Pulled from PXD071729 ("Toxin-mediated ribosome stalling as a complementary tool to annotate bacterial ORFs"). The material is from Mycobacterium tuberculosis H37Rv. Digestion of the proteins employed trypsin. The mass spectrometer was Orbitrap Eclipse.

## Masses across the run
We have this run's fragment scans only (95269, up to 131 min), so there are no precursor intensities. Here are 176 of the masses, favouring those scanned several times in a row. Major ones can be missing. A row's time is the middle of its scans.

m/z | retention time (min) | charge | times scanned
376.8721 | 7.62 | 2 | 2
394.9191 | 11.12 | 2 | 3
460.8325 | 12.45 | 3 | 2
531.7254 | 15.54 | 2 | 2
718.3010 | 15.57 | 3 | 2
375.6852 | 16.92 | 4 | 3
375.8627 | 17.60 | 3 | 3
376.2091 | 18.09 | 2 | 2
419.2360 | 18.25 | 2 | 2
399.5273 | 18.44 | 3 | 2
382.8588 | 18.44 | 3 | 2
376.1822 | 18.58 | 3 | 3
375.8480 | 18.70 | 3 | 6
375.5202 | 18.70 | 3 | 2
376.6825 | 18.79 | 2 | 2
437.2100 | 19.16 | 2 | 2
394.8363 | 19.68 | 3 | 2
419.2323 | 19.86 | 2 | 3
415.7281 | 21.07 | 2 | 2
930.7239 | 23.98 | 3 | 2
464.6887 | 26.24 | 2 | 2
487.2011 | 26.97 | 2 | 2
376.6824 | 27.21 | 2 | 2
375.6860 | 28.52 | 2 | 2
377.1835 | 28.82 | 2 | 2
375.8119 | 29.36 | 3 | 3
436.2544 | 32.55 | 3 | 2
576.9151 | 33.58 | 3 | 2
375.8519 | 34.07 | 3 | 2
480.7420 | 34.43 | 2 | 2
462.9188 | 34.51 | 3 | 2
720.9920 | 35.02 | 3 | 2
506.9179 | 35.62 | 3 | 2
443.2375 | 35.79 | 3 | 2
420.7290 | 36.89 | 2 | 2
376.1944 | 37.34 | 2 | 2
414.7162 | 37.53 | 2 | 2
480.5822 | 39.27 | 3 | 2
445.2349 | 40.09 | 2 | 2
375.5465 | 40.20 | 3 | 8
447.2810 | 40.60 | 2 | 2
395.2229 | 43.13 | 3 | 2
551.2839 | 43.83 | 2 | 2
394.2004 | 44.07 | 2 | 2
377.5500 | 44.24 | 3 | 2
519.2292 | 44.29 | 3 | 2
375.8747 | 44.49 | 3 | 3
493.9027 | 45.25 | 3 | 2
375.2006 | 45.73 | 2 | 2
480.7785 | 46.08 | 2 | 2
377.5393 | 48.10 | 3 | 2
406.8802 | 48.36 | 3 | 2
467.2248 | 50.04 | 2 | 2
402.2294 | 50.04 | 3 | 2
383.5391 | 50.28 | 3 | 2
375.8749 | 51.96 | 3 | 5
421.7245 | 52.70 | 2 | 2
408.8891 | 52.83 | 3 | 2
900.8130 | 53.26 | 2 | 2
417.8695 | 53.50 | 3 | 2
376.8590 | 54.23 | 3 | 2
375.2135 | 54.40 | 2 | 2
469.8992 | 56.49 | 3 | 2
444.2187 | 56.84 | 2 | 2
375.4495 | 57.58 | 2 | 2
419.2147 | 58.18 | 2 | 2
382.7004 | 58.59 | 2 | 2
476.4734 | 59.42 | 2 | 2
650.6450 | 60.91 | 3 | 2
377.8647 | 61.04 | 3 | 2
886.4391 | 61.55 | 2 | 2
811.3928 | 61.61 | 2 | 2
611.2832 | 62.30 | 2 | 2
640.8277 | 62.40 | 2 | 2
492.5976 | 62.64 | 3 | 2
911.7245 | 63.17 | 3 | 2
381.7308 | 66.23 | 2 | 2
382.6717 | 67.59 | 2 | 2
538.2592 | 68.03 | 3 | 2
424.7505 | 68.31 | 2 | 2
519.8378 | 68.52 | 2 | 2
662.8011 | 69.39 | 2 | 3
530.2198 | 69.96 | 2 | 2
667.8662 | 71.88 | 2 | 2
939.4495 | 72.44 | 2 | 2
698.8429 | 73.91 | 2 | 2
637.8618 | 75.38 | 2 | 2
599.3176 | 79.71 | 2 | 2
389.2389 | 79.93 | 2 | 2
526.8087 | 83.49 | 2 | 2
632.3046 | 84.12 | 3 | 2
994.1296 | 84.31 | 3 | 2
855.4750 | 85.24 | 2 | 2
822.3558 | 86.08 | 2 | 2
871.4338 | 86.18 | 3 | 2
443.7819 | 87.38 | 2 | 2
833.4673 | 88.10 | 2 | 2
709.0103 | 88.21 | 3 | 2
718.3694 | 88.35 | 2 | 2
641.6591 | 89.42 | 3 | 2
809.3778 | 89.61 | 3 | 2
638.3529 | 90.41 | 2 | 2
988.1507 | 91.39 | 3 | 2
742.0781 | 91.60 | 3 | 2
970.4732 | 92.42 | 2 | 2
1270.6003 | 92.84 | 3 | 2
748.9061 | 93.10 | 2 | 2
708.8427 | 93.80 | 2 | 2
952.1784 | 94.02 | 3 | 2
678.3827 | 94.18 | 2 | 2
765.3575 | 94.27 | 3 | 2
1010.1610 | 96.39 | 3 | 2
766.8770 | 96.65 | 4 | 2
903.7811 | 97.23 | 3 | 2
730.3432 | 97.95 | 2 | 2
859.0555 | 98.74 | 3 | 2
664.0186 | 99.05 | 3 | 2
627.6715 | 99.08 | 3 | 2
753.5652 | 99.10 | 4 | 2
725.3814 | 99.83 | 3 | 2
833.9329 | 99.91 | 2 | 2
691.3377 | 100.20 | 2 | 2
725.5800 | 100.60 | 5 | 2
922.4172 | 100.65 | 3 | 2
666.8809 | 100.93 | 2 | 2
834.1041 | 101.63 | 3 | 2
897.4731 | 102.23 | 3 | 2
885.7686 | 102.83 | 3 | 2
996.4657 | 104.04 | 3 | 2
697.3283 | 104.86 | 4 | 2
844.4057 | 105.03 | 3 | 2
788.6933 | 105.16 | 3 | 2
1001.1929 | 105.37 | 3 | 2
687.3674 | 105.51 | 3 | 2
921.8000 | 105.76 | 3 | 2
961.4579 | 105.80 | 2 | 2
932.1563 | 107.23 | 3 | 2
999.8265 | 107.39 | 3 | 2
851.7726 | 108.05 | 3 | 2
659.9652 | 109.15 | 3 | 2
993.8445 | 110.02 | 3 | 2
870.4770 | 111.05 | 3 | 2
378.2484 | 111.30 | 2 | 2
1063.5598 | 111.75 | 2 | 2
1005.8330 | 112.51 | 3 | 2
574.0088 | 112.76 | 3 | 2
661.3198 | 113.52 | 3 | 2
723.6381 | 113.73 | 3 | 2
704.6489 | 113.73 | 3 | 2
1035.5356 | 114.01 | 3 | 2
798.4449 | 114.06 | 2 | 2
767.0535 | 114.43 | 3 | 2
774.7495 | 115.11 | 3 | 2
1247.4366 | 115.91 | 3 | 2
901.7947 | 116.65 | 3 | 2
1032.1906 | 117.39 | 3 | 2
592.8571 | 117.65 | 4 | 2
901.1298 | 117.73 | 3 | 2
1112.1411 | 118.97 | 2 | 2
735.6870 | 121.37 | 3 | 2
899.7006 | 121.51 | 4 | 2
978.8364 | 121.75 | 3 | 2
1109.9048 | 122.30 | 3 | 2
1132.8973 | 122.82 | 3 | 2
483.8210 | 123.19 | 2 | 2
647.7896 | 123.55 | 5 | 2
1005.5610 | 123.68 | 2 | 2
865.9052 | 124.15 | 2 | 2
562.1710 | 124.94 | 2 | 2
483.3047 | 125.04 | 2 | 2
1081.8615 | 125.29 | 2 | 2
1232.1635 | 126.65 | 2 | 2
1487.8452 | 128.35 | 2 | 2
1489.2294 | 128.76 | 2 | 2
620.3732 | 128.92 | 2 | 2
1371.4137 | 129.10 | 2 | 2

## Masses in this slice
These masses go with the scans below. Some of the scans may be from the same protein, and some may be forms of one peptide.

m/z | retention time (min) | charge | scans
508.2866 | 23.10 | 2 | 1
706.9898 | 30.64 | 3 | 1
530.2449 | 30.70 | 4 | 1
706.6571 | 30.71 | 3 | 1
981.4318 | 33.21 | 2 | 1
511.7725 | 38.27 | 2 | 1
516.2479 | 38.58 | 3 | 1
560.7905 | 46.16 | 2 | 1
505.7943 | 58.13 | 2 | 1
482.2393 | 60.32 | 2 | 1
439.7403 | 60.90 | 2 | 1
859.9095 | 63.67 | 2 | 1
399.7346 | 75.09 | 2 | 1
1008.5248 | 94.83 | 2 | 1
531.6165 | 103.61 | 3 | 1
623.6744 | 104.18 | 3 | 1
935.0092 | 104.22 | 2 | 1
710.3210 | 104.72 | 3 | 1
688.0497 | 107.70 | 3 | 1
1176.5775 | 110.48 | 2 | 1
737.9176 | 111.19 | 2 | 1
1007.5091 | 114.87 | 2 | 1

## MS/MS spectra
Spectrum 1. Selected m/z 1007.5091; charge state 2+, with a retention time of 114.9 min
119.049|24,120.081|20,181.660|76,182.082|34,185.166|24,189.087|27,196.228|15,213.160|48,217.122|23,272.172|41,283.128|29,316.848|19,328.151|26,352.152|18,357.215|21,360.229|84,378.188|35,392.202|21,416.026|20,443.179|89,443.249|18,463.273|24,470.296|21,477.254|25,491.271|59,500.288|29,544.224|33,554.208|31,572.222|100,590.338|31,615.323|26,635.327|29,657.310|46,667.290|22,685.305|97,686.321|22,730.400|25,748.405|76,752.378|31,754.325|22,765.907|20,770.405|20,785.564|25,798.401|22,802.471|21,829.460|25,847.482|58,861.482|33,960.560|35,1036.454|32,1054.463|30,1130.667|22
Ions assigned: 182.082 is y_1 +Y, 283.128 is y_2 +T, 1054.463 is y_9, 213.160 is b_2 +VI, 360.229 is b_3 +F, 491.271 is b_4 +M, 590.338 is b_5 +V, 748.405 is b_7 +TG, 847.482 is b_8 +V, 960.560 is b_9 +L, 352.152 is y_3-H2O, 1036.454 is y_9-H2O, 730.400 is b_7-H2O, 829.460 is b_8-H2O, 185.166 is a_2, 463.273 is a_4, 328.151 is int PTE, 357.215 is int VTGV, 378.188 is int FMV, 392.202 is int IFM, 443.179 is int PTED, 572.222 is int PTEDE, 685.305 is int PTEDEI, 120.081 is immonium F
Proposed peptides:
* VIFMVTGVLPTEDEISTY, 99%

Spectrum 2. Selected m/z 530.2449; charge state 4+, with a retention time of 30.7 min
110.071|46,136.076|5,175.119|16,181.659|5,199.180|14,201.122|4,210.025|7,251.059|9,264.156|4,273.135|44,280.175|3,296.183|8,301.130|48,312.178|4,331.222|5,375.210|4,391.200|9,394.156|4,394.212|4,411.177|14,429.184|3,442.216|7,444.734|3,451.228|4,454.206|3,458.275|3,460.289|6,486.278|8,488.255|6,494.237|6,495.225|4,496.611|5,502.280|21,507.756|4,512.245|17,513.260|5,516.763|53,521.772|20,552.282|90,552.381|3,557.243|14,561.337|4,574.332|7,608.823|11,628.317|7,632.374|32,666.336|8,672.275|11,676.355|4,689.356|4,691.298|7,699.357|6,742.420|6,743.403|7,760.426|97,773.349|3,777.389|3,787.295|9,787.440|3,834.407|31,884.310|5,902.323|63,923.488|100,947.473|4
Ions assigned: 175.119 is y_1 +R, 331.222 is y_2 +R, 394.212 is y_7 2+, 444.734 is y_8 2+ +T, 488.255 is y_9 2+ +S, 516.763 is y_10 2+ +G, 552.282 is y_11 2+ +A, 608.823 is y_12 2+ +I, 666.336 is y_13 2+ +D, 442.216 is b_6, 557.243 is b_7 +D, 672.275 is b_8 +D, 787.295 is b_9 +D, 394.156 is b_9 2+, 902.323 is b_10 +D, 628.317 is y_5-NH3, 699.357 is y_6-NH3, 507.756 is y_10-H2O 2+, 884.310 is b_10-H2O
Proposed peptides:
* RGGGGGDDDDIAGSTAAGQERR, 99%

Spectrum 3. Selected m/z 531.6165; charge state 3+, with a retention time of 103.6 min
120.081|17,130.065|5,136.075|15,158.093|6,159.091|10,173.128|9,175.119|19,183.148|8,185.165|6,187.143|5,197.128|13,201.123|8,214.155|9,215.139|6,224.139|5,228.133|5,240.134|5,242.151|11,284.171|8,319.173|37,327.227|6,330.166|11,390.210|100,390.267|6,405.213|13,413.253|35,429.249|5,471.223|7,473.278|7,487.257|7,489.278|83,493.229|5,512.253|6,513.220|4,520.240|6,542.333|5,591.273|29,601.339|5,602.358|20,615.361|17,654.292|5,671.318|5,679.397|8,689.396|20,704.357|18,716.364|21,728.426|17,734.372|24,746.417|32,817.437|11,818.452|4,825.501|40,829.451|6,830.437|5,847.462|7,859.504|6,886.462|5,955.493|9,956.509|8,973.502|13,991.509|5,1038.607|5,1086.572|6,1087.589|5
Ions assigned: 175.119 is y_1 +R, 405.213 is y_3 +TE, 520.240 is y_4 +D, 591.273 is y_5 +A, 704.357 is y_6 +I, 817.437 is y_7 +I, 390.210 is b_3 +EIF, 158.093 is y_1-NH3, 215.139 is a_2, 120.081 is immonium F
Proposed peptides:
* EIFSAVQIIADTER picked at isotope +1, 99%

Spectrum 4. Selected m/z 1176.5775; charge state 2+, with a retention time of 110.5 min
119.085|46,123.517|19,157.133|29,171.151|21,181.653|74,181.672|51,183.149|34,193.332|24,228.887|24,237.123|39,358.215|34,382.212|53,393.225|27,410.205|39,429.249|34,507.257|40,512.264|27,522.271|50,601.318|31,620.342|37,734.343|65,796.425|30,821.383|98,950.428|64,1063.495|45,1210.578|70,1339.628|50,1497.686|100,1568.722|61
Ions assigned: 393.225 is y_3 +FAR, 522.271 is y_4 +E, 734.343 is y_6 +PD, 821.383 is y_7 +S, 950.428 is y_8 +E, 1063.495 is y_9 +I, 1210.578 is y_10 +F, 1339.628 is y_11 +E, 1497.686 is y_13 +GT, 1568.722 is y_14 +A, 410.205 is b_5-NH3, 507.257 is b_6-NH3, 620.342 is b_7-NH3, 157.133 is a_2, 358.215 is int PLF, 382.212 is int GNPL, 429.249 is int PLFA
Proposed peptides:
* ALAGNPLFAGTEFIESPDEFAR, 90%

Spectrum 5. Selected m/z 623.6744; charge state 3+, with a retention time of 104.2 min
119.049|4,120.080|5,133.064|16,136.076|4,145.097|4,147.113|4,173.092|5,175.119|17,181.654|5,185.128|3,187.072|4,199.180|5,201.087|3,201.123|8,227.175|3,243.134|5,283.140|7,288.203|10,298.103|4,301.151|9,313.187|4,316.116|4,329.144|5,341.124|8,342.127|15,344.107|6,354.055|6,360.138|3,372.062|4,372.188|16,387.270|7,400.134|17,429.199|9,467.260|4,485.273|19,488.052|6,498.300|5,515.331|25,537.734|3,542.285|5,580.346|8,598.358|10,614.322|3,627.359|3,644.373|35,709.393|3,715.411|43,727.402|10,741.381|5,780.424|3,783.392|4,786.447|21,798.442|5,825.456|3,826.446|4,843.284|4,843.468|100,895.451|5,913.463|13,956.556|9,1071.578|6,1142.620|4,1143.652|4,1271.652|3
Ions assigned: 175.119 is y_1 +R, 288.203 is y_2 +I, 387.270 is y_3 +V, 515.331 is y_4 +Q, 644.373 is y_5 +E, 715.411 is y_6 +A, 786.447 is y_7 +A, 843.468 is y_8 +G, 956.556 is y_9 +I, 1071.578 is y_10 +D, 1142.620 is y_11 +A, 1271.652 is y_12 +E, 173.092 is b_2 +AT, 301.151 is b_3 +Q, 372.188 is b_4 +A, 485.273 is b_5 +L, 598.358 is b_6 +L, 727.402 is b_7 +E, 798.442 is b_8 +A, 913.463 is b_9 +D, 498.300 is y_4-NH3, 825.456 is y_8-H2O, 826.446 is y_8-NH3, 283.140 is b_3-H2O, 467.260 is b_5-H2O, 580.346 is b_6-H2O, 709.393 is b_7-H2O, 780.424 is b_8-H2O, 895.451 is b_9-H2O, 145.097 is a_2, 185.128 is int AL, 187.072 is int AD, 199.180 is int LL-CO, 201.087 is int EA, 227.175 is int LL, 243.134 is int LE, 298.103 is int EAD-H2O, 313.187 is int QAL, 316.116 is int EAD, 329.144 is int AEQ, 429.199 is int LEAD
Proposed peptides:
* ATQALLEADIGAAEQVIR, 99%

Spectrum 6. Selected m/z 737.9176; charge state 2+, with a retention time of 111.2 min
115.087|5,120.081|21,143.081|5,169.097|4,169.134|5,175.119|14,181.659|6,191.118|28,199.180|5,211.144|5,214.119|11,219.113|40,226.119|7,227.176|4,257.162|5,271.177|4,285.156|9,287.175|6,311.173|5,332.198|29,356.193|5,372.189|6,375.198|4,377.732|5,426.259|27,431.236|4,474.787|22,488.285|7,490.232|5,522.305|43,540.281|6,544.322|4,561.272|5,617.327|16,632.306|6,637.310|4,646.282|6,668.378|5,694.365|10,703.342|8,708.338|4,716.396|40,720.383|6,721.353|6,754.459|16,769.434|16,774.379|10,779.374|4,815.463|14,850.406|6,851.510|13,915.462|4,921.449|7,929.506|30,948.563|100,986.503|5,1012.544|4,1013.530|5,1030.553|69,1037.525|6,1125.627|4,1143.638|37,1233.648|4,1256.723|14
Ions assigned: 175.119 is y_1 +R, 375.198 is y_3 +AE, 488.285 is y_4 +L, 617.327 is y_5 +E, 716.396 is y_6 +V, 815.463 is y_7 +V, 929.506 is y_8 +N, 1030.553 is y_9 +T, 1143.638 is y_10 +L, 1256.723 is y_11 +L, 219.113 is b_2 +AF, 332.198 is b_3 +L, 1012.544 is y_9-H2O, 1013.530 is y_9-NH3, 1125.627 is y_10-H2O, 191.118 is a_2, 199.180 is int LL-CO, 227.176 is int LL, 120.081 is immonium F
Proposed peptides:
* AFLLTNVVELAER, 99%
Probable co-eluting peptide: AAAAAFEAAFAATVPPPLIAANR [z=3] - 143.081 is b_2, 214.119 is b_3, 285.156 is b_4, 356.193 is b_5, 431.236 is y_4, 544.322 is y_5, 632.306 is b_7, 703.342 is b_8, 754.459 is y_7, 774.379 is b_9, 851.510 is y_8, 921.449 is b_10, 948.563 is y_9

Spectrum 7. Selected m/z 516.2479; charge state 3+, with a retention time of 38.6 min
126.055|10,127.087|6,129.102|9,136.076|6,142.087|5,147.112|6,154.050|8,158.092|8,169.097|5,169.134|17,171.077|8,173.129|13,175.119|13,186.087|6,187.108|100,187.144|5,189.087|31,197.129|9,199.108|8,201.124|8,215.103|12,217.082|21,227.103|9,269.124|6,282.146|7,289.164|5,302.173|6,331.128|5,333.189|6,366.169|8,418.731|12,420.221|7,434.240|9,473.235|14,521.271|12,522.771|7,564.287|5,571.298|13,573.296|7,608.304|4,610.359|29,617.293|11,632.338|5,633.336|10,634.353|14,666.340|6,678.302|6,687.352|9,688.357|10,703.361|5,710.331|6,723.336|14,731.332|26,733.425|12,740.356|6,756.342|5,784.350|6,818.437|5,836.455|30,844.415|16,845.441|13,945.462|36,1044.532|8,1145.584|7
Ions assigned: 175.119 is y_1 +R, 333.189 is y_3 +GT, 434.240 is y_4 +T, 571.298 is y_5 +H, 731.332 is y_6 +C[+57.0215], 366.169 is y_6 2+, 844.415 is y_7 +L, 945.462 is y_8 +T, 473.235 is y_8 2+, 1044.532 is y_9 +V, 522.771 is y_9 2+, 1145.584 is y_10 +T, 573.296 is y_10 2+, 217.082 is b_2 +SE, 331.128 is b_3 +N, 158.092 is y_1-NH3, 564.287 is y_10-H2O 2+, 678.302 is b_13-NH3 2+, 189.087 is a_2, 302.173 is int TVT
Proposed peptides:
* SENATVTLC[+57.0215]HTGTR, 99%

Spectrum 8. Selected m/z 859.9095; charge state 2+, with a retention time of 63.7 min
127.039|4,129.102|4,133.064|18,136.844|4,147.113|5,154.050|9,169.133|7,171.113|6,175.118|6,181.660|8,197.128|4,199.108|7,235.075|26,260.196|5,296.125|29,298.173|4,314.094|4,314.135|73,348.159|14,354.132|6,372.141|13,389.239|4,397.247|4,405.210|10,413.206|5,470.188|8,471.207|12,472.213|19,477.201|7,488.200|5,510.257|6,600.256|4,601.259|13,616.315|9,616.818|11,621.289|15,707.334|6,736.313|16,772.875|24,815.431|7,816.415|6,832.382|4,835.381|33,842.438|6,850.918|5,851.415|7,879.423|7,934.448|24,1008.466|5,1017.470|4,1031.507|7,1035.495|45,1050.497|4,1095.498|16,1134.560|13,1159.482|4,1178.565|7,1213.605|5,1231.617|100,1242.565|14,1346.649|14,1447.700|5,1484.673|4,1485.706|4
Ions assigned: 175.118 is y_1 +R, 405.210 is y_3 +TE, 621.289 is y_5 +TD, 736.313 is y_6 +D, 835.381 is y_7 +V, 934.448 is y_8 +V, 1035.495 is y_9 +T, 1134.560 is y_10 +V, 1231.617 is y_11 +P, 616.315 is y_11 2+, 1346.649 is y_12 +D, 1447.700 is y_13 +T, 772.875 is y_14 2+ +P, 488.200 is b_5, 1213.605 is y_11-H2O, 470.188 is b_5-H2O, 169.133 is int PV-CO, 171.113 is int PT-CO, 197.128 is int PV, 199.108 is int PT, 296.125 is int PTD-H2O, 314.135 is int PTD, 397.247 is int PVTV, 413.206 is int TDPV, 510.257 is int PTDPV, 616.818 is y_11 2+ iso1
Proposed peptides:
* SSPTDPVTVVDTDTER, 99%

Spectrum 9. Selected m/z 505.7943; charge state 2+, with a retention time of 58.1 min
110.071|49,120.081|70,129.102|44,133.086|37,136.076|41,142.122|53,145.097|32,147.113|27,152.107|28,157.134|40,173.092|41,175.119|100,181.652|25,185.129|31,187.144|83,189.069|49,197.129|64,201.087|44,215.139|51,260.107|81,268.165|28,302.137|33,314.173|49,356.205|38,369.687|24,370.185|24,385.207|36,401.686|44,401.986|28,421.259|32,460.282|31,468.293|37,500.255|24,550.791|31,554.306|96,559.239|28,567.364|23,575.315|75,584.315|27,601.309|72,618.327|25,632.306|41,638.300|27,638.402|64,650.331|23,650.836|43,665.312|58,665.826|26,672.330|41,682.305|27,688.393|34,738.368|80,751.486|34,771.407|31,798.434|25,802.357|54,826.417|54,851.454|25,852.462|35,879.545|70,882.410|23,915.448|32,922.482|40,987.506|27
Ions assigned: 147.113 is y_1 +K, 468.293 is y_4 +HIA, 567.364 is y_5 +V, 638.402 is y_6 +A, 751.486 is y_7 +L, 879.545 is y_9 +GA, 189.069 is b_2 +MG, 260.107 is b_3 +A, 129.102 is y_1-H2O, 110.071 is immonium H
Proposed peptides:
* MGALAVHIAK, 98%

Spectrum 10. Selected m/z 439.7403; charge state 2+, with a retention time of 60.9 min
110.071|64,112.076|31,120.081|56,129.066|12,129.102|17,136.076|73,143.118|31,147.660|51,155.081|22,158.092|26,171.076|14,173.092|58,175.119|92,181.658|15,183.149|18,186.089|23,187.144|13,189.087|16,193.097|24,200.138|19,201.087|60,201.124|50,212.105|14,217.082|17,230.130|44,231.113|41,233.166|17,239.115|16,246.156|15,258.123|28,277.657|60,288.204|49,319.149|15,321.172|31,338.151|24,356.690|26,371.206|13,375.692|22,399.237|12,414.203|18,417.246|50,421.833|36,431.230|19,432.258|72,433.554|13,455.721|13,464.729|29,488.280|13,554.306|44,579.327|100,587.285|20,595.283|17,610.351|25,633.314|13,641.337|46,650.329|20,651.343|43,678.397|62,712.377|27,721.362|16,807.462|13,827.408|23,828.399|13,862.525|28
Ions assigned: 175.119 is y_1 +R, 432.258 is y_4 +GIS, 579.327 is y_5 +F, 678.397 is y_6 +V, 201.087 is b_2 +AE, 158.092 is y_1-NH3, 173.092 is a_2, 431.230 is parent-NH3 2+, 120.081 is immonium F
Proposed peptides:
* AEVFGISR, 95%
Probable co-eluting peptide: QFITDASHELR [z=3] - 288.204 is y_2, 417.246 is y_3, 554.306 is y_4, 641.337 is y_5, 712.377 is y_6, 827.408 is y_7

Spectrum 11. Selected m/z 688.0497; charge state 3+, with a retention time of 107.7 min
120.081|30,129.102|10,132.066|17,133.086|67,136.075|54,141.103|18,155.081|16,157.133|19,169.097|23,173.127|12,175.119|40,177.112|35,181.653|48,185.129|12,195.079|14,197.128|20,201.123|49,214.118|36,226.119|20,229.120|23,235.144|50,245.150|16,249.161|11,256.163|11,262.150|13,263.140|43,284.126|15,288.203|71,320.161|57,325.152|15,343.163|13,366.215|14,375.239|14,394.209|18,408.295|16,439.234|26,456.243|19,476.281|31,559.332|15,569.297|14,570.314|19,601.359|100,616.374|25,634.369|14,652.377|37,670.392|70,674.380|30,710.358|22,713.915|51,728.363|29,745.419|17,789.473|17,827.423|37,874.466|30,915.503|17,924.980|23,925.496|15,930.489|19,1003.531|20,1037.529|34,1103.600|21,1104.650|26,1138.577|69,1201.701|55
Ions assigned: 175.119 is y_1 +R, 288.203 is y_2 +L, 1104.650 is y_10, 1201.701 is y_11 +P, 601.359 is y_11 2+, 713.915 is y_14 2+ +PGA, 263.140 is b_2 +VY, 320.161 is b_3 +G, 235.144 is a_2, 226.119 is int APG, 394.209 is int PAPGA, 120.081 is immonium F, 136.075 is immonium Y
Proposed peptides:
* VYGFPAPGAPPLGALHLDLR picked at isotope +1, 90%

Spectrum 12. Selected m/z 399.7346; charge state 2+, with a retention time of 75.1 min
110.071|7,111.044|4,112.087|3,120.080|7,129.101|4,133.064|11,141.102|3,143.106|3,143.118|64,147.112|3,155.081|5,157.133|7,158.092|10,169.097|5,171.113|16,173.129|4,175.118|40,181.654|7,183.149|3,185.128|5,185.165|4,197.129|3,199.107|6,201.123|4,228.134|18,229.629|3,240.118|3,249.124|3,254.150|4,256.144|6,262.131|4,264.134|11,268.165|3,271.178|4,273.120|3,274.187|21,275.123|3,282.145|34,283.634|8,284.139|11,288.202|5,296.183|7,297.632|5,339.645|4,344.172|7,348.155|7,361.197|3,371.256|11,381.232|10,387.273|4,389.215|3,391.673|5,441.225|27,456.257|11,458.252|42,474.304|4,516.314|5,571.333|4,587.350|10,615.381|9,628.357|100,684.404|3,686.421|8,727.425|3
Ions assigned: 175.118 is y_1 +R, 361.197 is y_2 +W, 458.252 is y_3 +P, 571.333 is y_4 +L, 628.357 is y_5 +G, 727.425 is y_6 +V, 171.113 is b_2 +AV, 228.134 is b_3 +G, 158.092 is y_1-NH3, 344.172 is y_2-NH3, 441.225 is y_3-NH3, 143.118 is a_2, 256.144 is int PW-CO, 268.165 is int GLP, 284.139 is int PW, 112.087 is immonium R-NH3
Proposed peptides:
* AVGLPWR, 99%

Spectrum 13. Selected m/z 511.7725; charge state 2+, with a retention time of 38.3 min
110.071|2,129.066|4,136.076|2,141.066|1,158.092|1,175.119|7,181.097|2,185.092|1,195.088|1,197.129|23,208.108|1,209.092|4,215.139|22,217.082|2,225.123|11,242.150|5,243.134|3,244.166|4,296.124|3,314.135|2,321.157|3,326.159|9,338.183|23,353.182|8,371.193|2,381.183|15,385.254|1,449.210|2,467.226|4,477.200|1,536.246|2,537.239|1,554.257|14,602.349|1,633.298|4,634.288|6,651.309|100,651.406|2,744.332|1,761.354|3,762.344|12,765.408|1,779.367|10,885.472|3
Ions assigned: 175.119 is y_1 +R, 385.254 is y_3 +LP, 885.472 is y_8, 195.088 is b_2 +HG, 158.092 is y_1-NH3, 110.071 is immonium H
Proposed peptides:
* HGQISDLPR, 90%
Probable co-eluting peptide: ELQPSEYR [z=2] - 243.134 is b_2, 338.183 is y_2, 371.193 is b_3, 467.226 is y_3, 554.257 is y_4, 651.309 is y_5, 779.367 is y_6

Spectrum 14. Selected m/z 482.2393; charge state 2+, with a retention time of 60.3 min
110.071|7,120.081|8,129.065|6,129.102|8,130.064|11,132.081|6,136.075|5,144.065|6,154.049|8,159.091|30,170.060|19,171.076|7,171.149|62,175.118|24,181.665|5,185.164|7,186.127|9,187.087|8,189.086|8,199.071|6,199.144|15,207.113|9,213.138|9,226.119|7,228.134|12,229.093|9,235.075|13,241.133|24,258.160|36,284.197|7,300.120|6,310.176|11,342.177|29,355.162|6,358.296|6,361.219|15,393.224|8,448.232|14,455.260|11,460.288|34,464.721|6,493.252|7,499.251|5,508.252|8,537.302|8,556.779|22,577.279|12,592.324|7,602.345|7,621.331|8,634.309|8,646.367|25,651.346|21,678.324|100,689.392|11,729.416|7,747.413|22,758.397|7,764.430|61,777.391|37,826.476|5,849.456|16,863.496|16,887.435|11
Ions assigned: 175.118 is y_1 +R, 448.232 is y_3 +C[+57.0215]L, 577.279 is y_4 +E, 678.324 is y_5 +T, 777.391 is y_6 +V, 258.160 is a_2, 159.091 is immonium W
Proposed peptides:
* WVTEC[+57.0215]LR, 99%
Probable co-eluting peptide: VVINNLYK [z=2] - 199.144 is b_2, 310.176 is y_2, 537.302 is y_4, 651.346 is y_5, 764.430 is y_6, 863.496 is y_7

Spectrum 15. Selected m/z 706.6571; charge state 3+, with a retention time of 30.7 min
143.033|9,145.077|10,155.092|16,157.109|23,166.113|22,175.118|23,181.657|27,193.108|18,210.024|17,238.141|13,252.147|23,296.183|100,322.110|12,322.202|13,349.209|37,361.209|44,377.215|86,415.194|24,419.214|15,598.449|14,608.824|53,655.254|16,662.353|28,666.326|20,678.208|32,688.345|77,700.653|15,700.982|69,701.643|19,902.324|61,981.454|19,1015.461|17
The same neutral mass as scan 2, at another charge and at about the same time. The peaks in common include scan 2's b_10, y_1, y_12 2+ and y_13 2+.
Ions assigned: 175.118 is y_1 +R, 166.113 is y_2 2+ +R, 608.824 is y_12 2+, 666.326 is y_13 2+ +D, 902.324 is b_10, 157.109 is y_1-H2O, 655.254 is b_8-NH3, 700.653 is parent-H2O 3+, 700.982 is parent-NH3 3+
Proposed peptides:
* RGGGGGDDDDIAGSTAAGQERR, 60%

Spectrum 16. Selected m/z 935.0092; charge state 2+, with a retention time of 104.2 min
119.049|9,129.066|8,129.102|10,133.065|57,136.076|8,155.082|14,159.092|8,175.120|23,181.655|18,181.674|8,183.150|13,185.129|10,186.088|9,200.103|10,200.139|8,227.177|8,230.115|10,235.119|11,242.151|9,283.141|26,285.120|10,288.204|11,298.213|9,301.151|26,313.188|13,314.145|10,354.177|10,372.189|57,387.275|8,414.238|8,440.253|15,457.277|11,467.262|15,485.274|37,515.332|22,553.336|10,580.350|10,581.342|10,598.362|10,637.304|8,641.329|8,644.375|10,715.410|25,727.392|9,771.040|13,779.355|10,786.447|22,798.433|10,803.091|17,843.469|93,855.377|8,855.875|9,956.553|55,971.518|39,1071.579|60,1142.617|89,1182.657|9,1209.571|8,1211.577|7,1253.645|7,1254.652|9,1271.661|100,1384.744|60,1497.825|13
The same neutral mass as scan 5, at another charge and at about the same time. Recurring here: that scan's y_5, y_6, y_7, y_8, y_9, y_10, y_11 and y_12.
Ions assigned: 175.120 is y_1 +R, 288.204 is y_2 +I, 387.275 is y_3 +V, 515.332 is y_4 +Q, 644.375 is y_5 +E, 715.410 is y_6 +A, 786.447 is y_7 +A, 843.469 is y_8 +G, 956.553 is y_9 +I, 1071.579 is y_10 +D, 1142.617 is y_11 +A, 1271.661 is y_12 +E, 1384.744 is y_13 +L, 1497.825 is y_14 +L, 301.151 is b_3 +ATQ, 372.189 is b_4 +A, 485.274 is b_5 +L, 598.362 is b_6 +L, 727.392 is b_7 +E, 798.433 is b_8 +A, 1253.645 is y_12-H2O, 155.082 is b_2-H2O, 283.141 is b_3-H2O, 354.177 is b_4-H2O, 467.262 is b_5-H2O, 580.350 is b_6-H2O, 457.277 is a_5, 129.066 is int GA, 185.129 is int AL, 200.103 is int QA, 227.177 is int LL, 230.115 is int TQ, 242.151 is int IGA, 298.213 is int ALL, 313.188 is int QAL, 414.238 is int TQAL, 1254.652 is y_12-H2O iso1
Proposed peptides:
* ATQALLEADIGAAEQVIR, 99%

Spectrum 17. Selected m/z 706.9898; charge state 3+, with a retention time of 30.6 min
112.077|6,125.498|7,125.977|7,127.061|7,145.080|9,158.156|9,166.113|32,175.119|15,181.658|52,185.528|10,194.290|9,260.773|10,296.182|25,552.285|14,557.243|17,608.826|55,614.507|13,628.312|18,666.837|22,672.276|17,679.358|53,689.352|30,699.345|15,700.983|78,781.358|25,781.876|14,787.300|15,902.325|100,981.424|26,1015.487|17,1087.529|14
Ions assigned: 175.119 is y_1 +R, 166.113 is y_2 2+ +R, 552.285 is y_11 2+, 608.826 is y_12 2+ +I, 781.358 is y_15 2+ +DDD, 981.424 is y_21 2+, 557.243 is b_7, 672.276 is b_8 +D, 787.300 is b_9 +D, 902.325 is b_10 +D, 628.312 is y_5-NH3, 699.345 is y_6-NH3, 1015.487 is y_10-NH3, 700.983 is parent-NH3 3+
Proposed peptides:
* RGGGGGDDDDIAGSTAAGQERR picked at isotope +1, 90%

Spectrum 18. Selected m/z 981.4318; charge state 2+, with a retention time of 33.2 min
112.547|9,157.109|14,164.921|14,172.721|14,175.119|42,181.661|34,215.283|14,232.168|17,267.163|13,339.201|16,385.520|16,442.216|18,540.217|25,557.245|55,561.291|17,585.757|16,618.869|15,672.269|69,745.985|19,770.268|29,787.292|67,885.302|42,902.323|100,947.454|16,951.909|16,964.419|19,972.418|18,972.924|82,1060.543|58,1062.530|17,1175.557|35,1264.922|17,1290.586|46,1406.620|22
Against scan 2, the neutral mass is about 156.10 Da lighter. Recurring here: that scan's b_6, b_7, b_8, b_9, b_10 and y_1.
Ions assigned: 175.119 is y_1 +R, 947.454 is y_10, 1060.543 is y_11 +I, 1175.557 is y_12 +D, 1290.586 is y_13 +D, 442.216 is b_6, 557.245 is b_7 +D, 672.269 is b_8 +D, 787.292 is b_9 +D, 902.323 is b_10 +D, 157.109 is y_1-H2O, 540.217 is b_7-NH3, 770.268 is b_9-NH3, 885.302 is b_10-NH3, 972.418 is parent-H2O 2+, 972.924 is parent-NH3 2+
Proposed peptides:
* RGGGGGDDDDIAGSTAAGQER, 90%

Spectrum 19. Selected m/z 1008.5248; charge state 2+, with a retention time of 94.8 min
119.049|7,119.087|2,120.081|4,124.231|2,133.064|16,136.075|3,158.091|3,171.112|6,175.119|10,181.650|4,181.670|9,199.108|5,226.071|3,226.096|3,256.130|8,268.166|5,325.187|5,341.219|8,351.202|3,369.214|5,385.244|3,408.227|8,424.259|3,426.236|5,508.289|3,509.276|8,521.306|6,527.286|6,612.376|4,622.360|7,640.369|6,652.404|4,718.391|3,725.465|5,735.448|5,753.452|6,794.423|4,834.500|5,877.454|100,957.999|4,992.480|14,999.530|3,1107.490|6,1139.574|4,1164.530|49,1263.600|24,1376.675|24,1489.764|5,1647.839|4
Ions assigned: 175.119 is y_1 +R, 508.289 is y_4 +AYV, 877.454 is y_8, 992.480 is y_9 +D, 1164.530 is y_11 +GD, 1263.600 is y_12 +V, 1376.675 is y_13 +L, 1489.764 is y_14 +I, 1647.839 is y_16 +GT, 957.999 is y_19 2+ +PGL, 199.108 is b_2 +TP, 256.130 is b_3 +G, 369.214 is b_4 +L, 426.236 is b_5 +G, 527.286 is b_6 +T, 640.369 is b_7 +I, 753.452 is b_8 +L, 158.091 is y_1-NH3, 351.202 is b_4-H2O, 408.227 is b_5-H2O, 509.276 is b_6-H2O, 622.360 is b_7-H2O, 735.448 is b_8-H2O, 171.112 is a_2, 341.219 is a_4, 612.376 is a_7, 268.166 is int PGL, 325.187 is int PGLG, 385.244 is int LGTI, 136.075 is immonium Y
Proposed peptides:
* TPGLGTILVGDDPGSQAYVR, 99%

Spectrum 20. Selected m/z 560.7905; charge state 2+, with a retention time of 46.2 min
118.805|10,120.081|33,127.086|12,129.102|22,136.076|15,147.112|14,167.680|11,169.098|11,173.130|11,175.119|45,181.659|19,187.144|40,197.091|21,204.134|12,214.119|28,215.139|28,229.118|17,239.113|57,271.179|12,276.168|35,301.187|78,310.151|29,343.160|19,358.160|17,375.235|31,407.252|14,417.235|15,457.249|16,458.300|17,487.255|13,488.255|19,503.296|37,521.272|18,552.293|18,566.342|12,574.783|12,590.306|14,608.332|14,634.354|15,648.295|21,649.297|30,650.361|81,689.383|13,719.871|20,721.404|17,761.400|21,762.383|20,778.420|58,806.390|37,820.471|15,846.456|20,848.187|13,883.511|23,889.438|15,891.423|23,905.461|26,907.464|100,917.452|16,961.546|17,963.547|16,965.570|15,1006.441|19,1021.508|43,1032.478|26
Ions assigned: 175.119 is y_1 +R, 276.168 is y_2 +T, 375.235 is y_3 +V, 503.296 is y_4 +Q, 650.361 is y_5 +F, 778.420 is y_6 +Q, 907.464 is y_7 +E, 1021.508 is y_8 +N, 214.119 is b_2 +VN, 343.160 is b_3 +E, 761.400 is y_6-NH3, 197.091 is b_2-NH3, 120.081 is immonium F
Proposed peptides:
* VNEQFQVTR, 99%

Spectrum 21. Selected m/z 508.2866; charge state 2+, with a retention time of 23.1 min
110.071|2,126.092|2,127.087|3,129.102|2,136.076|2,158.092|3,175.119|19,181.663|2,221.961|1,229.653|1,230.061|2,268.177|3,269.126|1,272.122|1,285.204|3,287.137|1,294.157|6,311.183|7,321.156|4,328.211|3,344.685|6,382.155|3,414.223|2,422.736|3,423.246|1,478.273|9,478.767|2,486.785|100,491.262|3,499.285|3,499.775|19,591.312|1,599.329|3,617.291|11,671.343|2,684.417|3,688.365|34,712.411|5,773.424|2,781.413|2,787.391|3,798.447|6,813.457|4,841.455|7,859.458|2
Ions assigned: no ion series assigned
Proposed peptides: none found

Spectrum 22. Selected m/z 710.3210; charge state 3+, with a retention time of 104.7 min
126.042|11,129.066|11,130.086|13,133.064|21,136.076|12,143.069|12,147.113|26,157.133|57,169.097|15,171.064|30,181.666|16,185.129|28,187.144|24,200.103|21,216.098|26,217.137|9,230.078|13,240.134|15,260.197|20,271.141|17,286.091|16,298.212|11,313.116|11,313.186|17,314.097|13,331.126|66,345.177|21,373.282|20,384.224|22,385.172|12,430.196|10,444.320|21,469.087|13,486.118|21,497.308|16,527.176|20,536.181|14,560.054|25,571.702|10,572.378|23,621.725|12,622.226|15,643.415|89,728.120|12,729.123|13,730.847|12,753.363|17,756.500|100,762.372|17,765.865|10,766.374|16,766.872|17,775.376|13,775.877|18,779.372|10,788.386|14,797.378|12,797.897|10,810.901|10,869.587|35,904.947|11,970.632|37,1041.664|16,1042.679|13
Ions assigned: no ion series assigned
Proposed peptides: no peptide assigned

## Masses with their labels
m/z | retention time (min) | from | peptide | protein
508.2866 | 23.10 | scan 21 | unlabelled | -
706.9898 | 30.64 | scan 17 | RGGGGGDDDDIAGSTAAGQERR picked at isotope +1 | pup
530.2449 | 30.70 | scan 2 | RGGGGGDDDDIAGSTAAGQERR | pup
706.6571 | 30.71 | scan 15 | RGGGGGDDDDIAGSTAAGQERR (uncertain) | pup, if the peptide is right
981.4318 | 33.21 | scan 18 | RGGGGGDDDDIAGSTAAGQER | pup
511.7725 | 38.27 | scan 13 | HGQISDLPR | mqo
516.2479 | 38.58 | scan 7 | SENATVTLC[+57.0215]HTGTR | folD
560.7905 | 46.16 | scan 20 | VNEQFQVTR | mqo
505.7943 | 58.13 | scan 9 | MGALAVHIAK | phoU1
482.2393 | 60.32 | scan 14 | WVTEC[+57.0215]LR | thiD
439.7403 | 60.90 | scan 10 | AEVFGISR | suhB
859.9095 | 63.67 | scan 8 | SSPTDPVTVVDTDTER | suhB
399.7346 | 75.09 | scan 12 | AVGLPWR | purT
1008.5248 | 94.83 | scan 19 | TPGLGTILVGDDPGSQAYVR | folD
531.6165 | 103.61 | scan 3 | EIFSAVQIIADTER picked at isotope +1 | phoU1
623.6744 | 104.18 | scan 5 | ATQALLEADIGAAEQVIR | phoU1
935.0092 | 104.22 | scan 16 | ATQALLEADIGAAEQVIR | phoU1
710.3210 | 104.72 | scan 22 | unlabelled | -
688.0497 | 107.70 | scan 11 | VYGFPAPGAPPLGALHLDLR picked at isotope +1 | mqo
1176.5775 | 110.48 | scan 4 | ALAGNPLFAGTEFIESPDEFAR | mqo
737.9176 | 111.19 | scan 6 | AFLLTNVVELAER | folD
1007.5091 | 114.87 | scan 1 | VIFMVTGVLPTEDEISTY | phoU1

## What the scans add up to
- Scans 1, 3, 5, 9 and 16: 4 peptides of Phosphate-specific transport system accessory protein PhoU homolog 1 (phoU1, P9WI97). These scans cover residues 30-47, 79-102 and 204-221 of its 221 residues.
- Scans 2, 17 and 18: 2 peptides of Prokaryotic ubiquitin-like protein Pup (pup, P9WHN5). These scans cover residues 8-29 of its 64 residues. Scan 15 may belong here too.
- Scans 4, 11, 13 and 20: 4 peptides of Probable malate:quinone oxidoreductase (mqo, P9WJP5). These scans cover residues 83-91, 134-155, 286-305 and 328-336 of its 493 residues.
- Scans 6, 7 and 19: 3 peptides of Bifunctional protein FolD (folD, P9WG81). These scans cover residues 32-51, 182-195 and 268-280 of its 281 residues.
- Scans 8 and 10: 2 peptides of Inositol-1-monophosphatase SuhB (suhB, P9WKI9). These scans cover residues 31-38 and 50-65 of its 290 residues.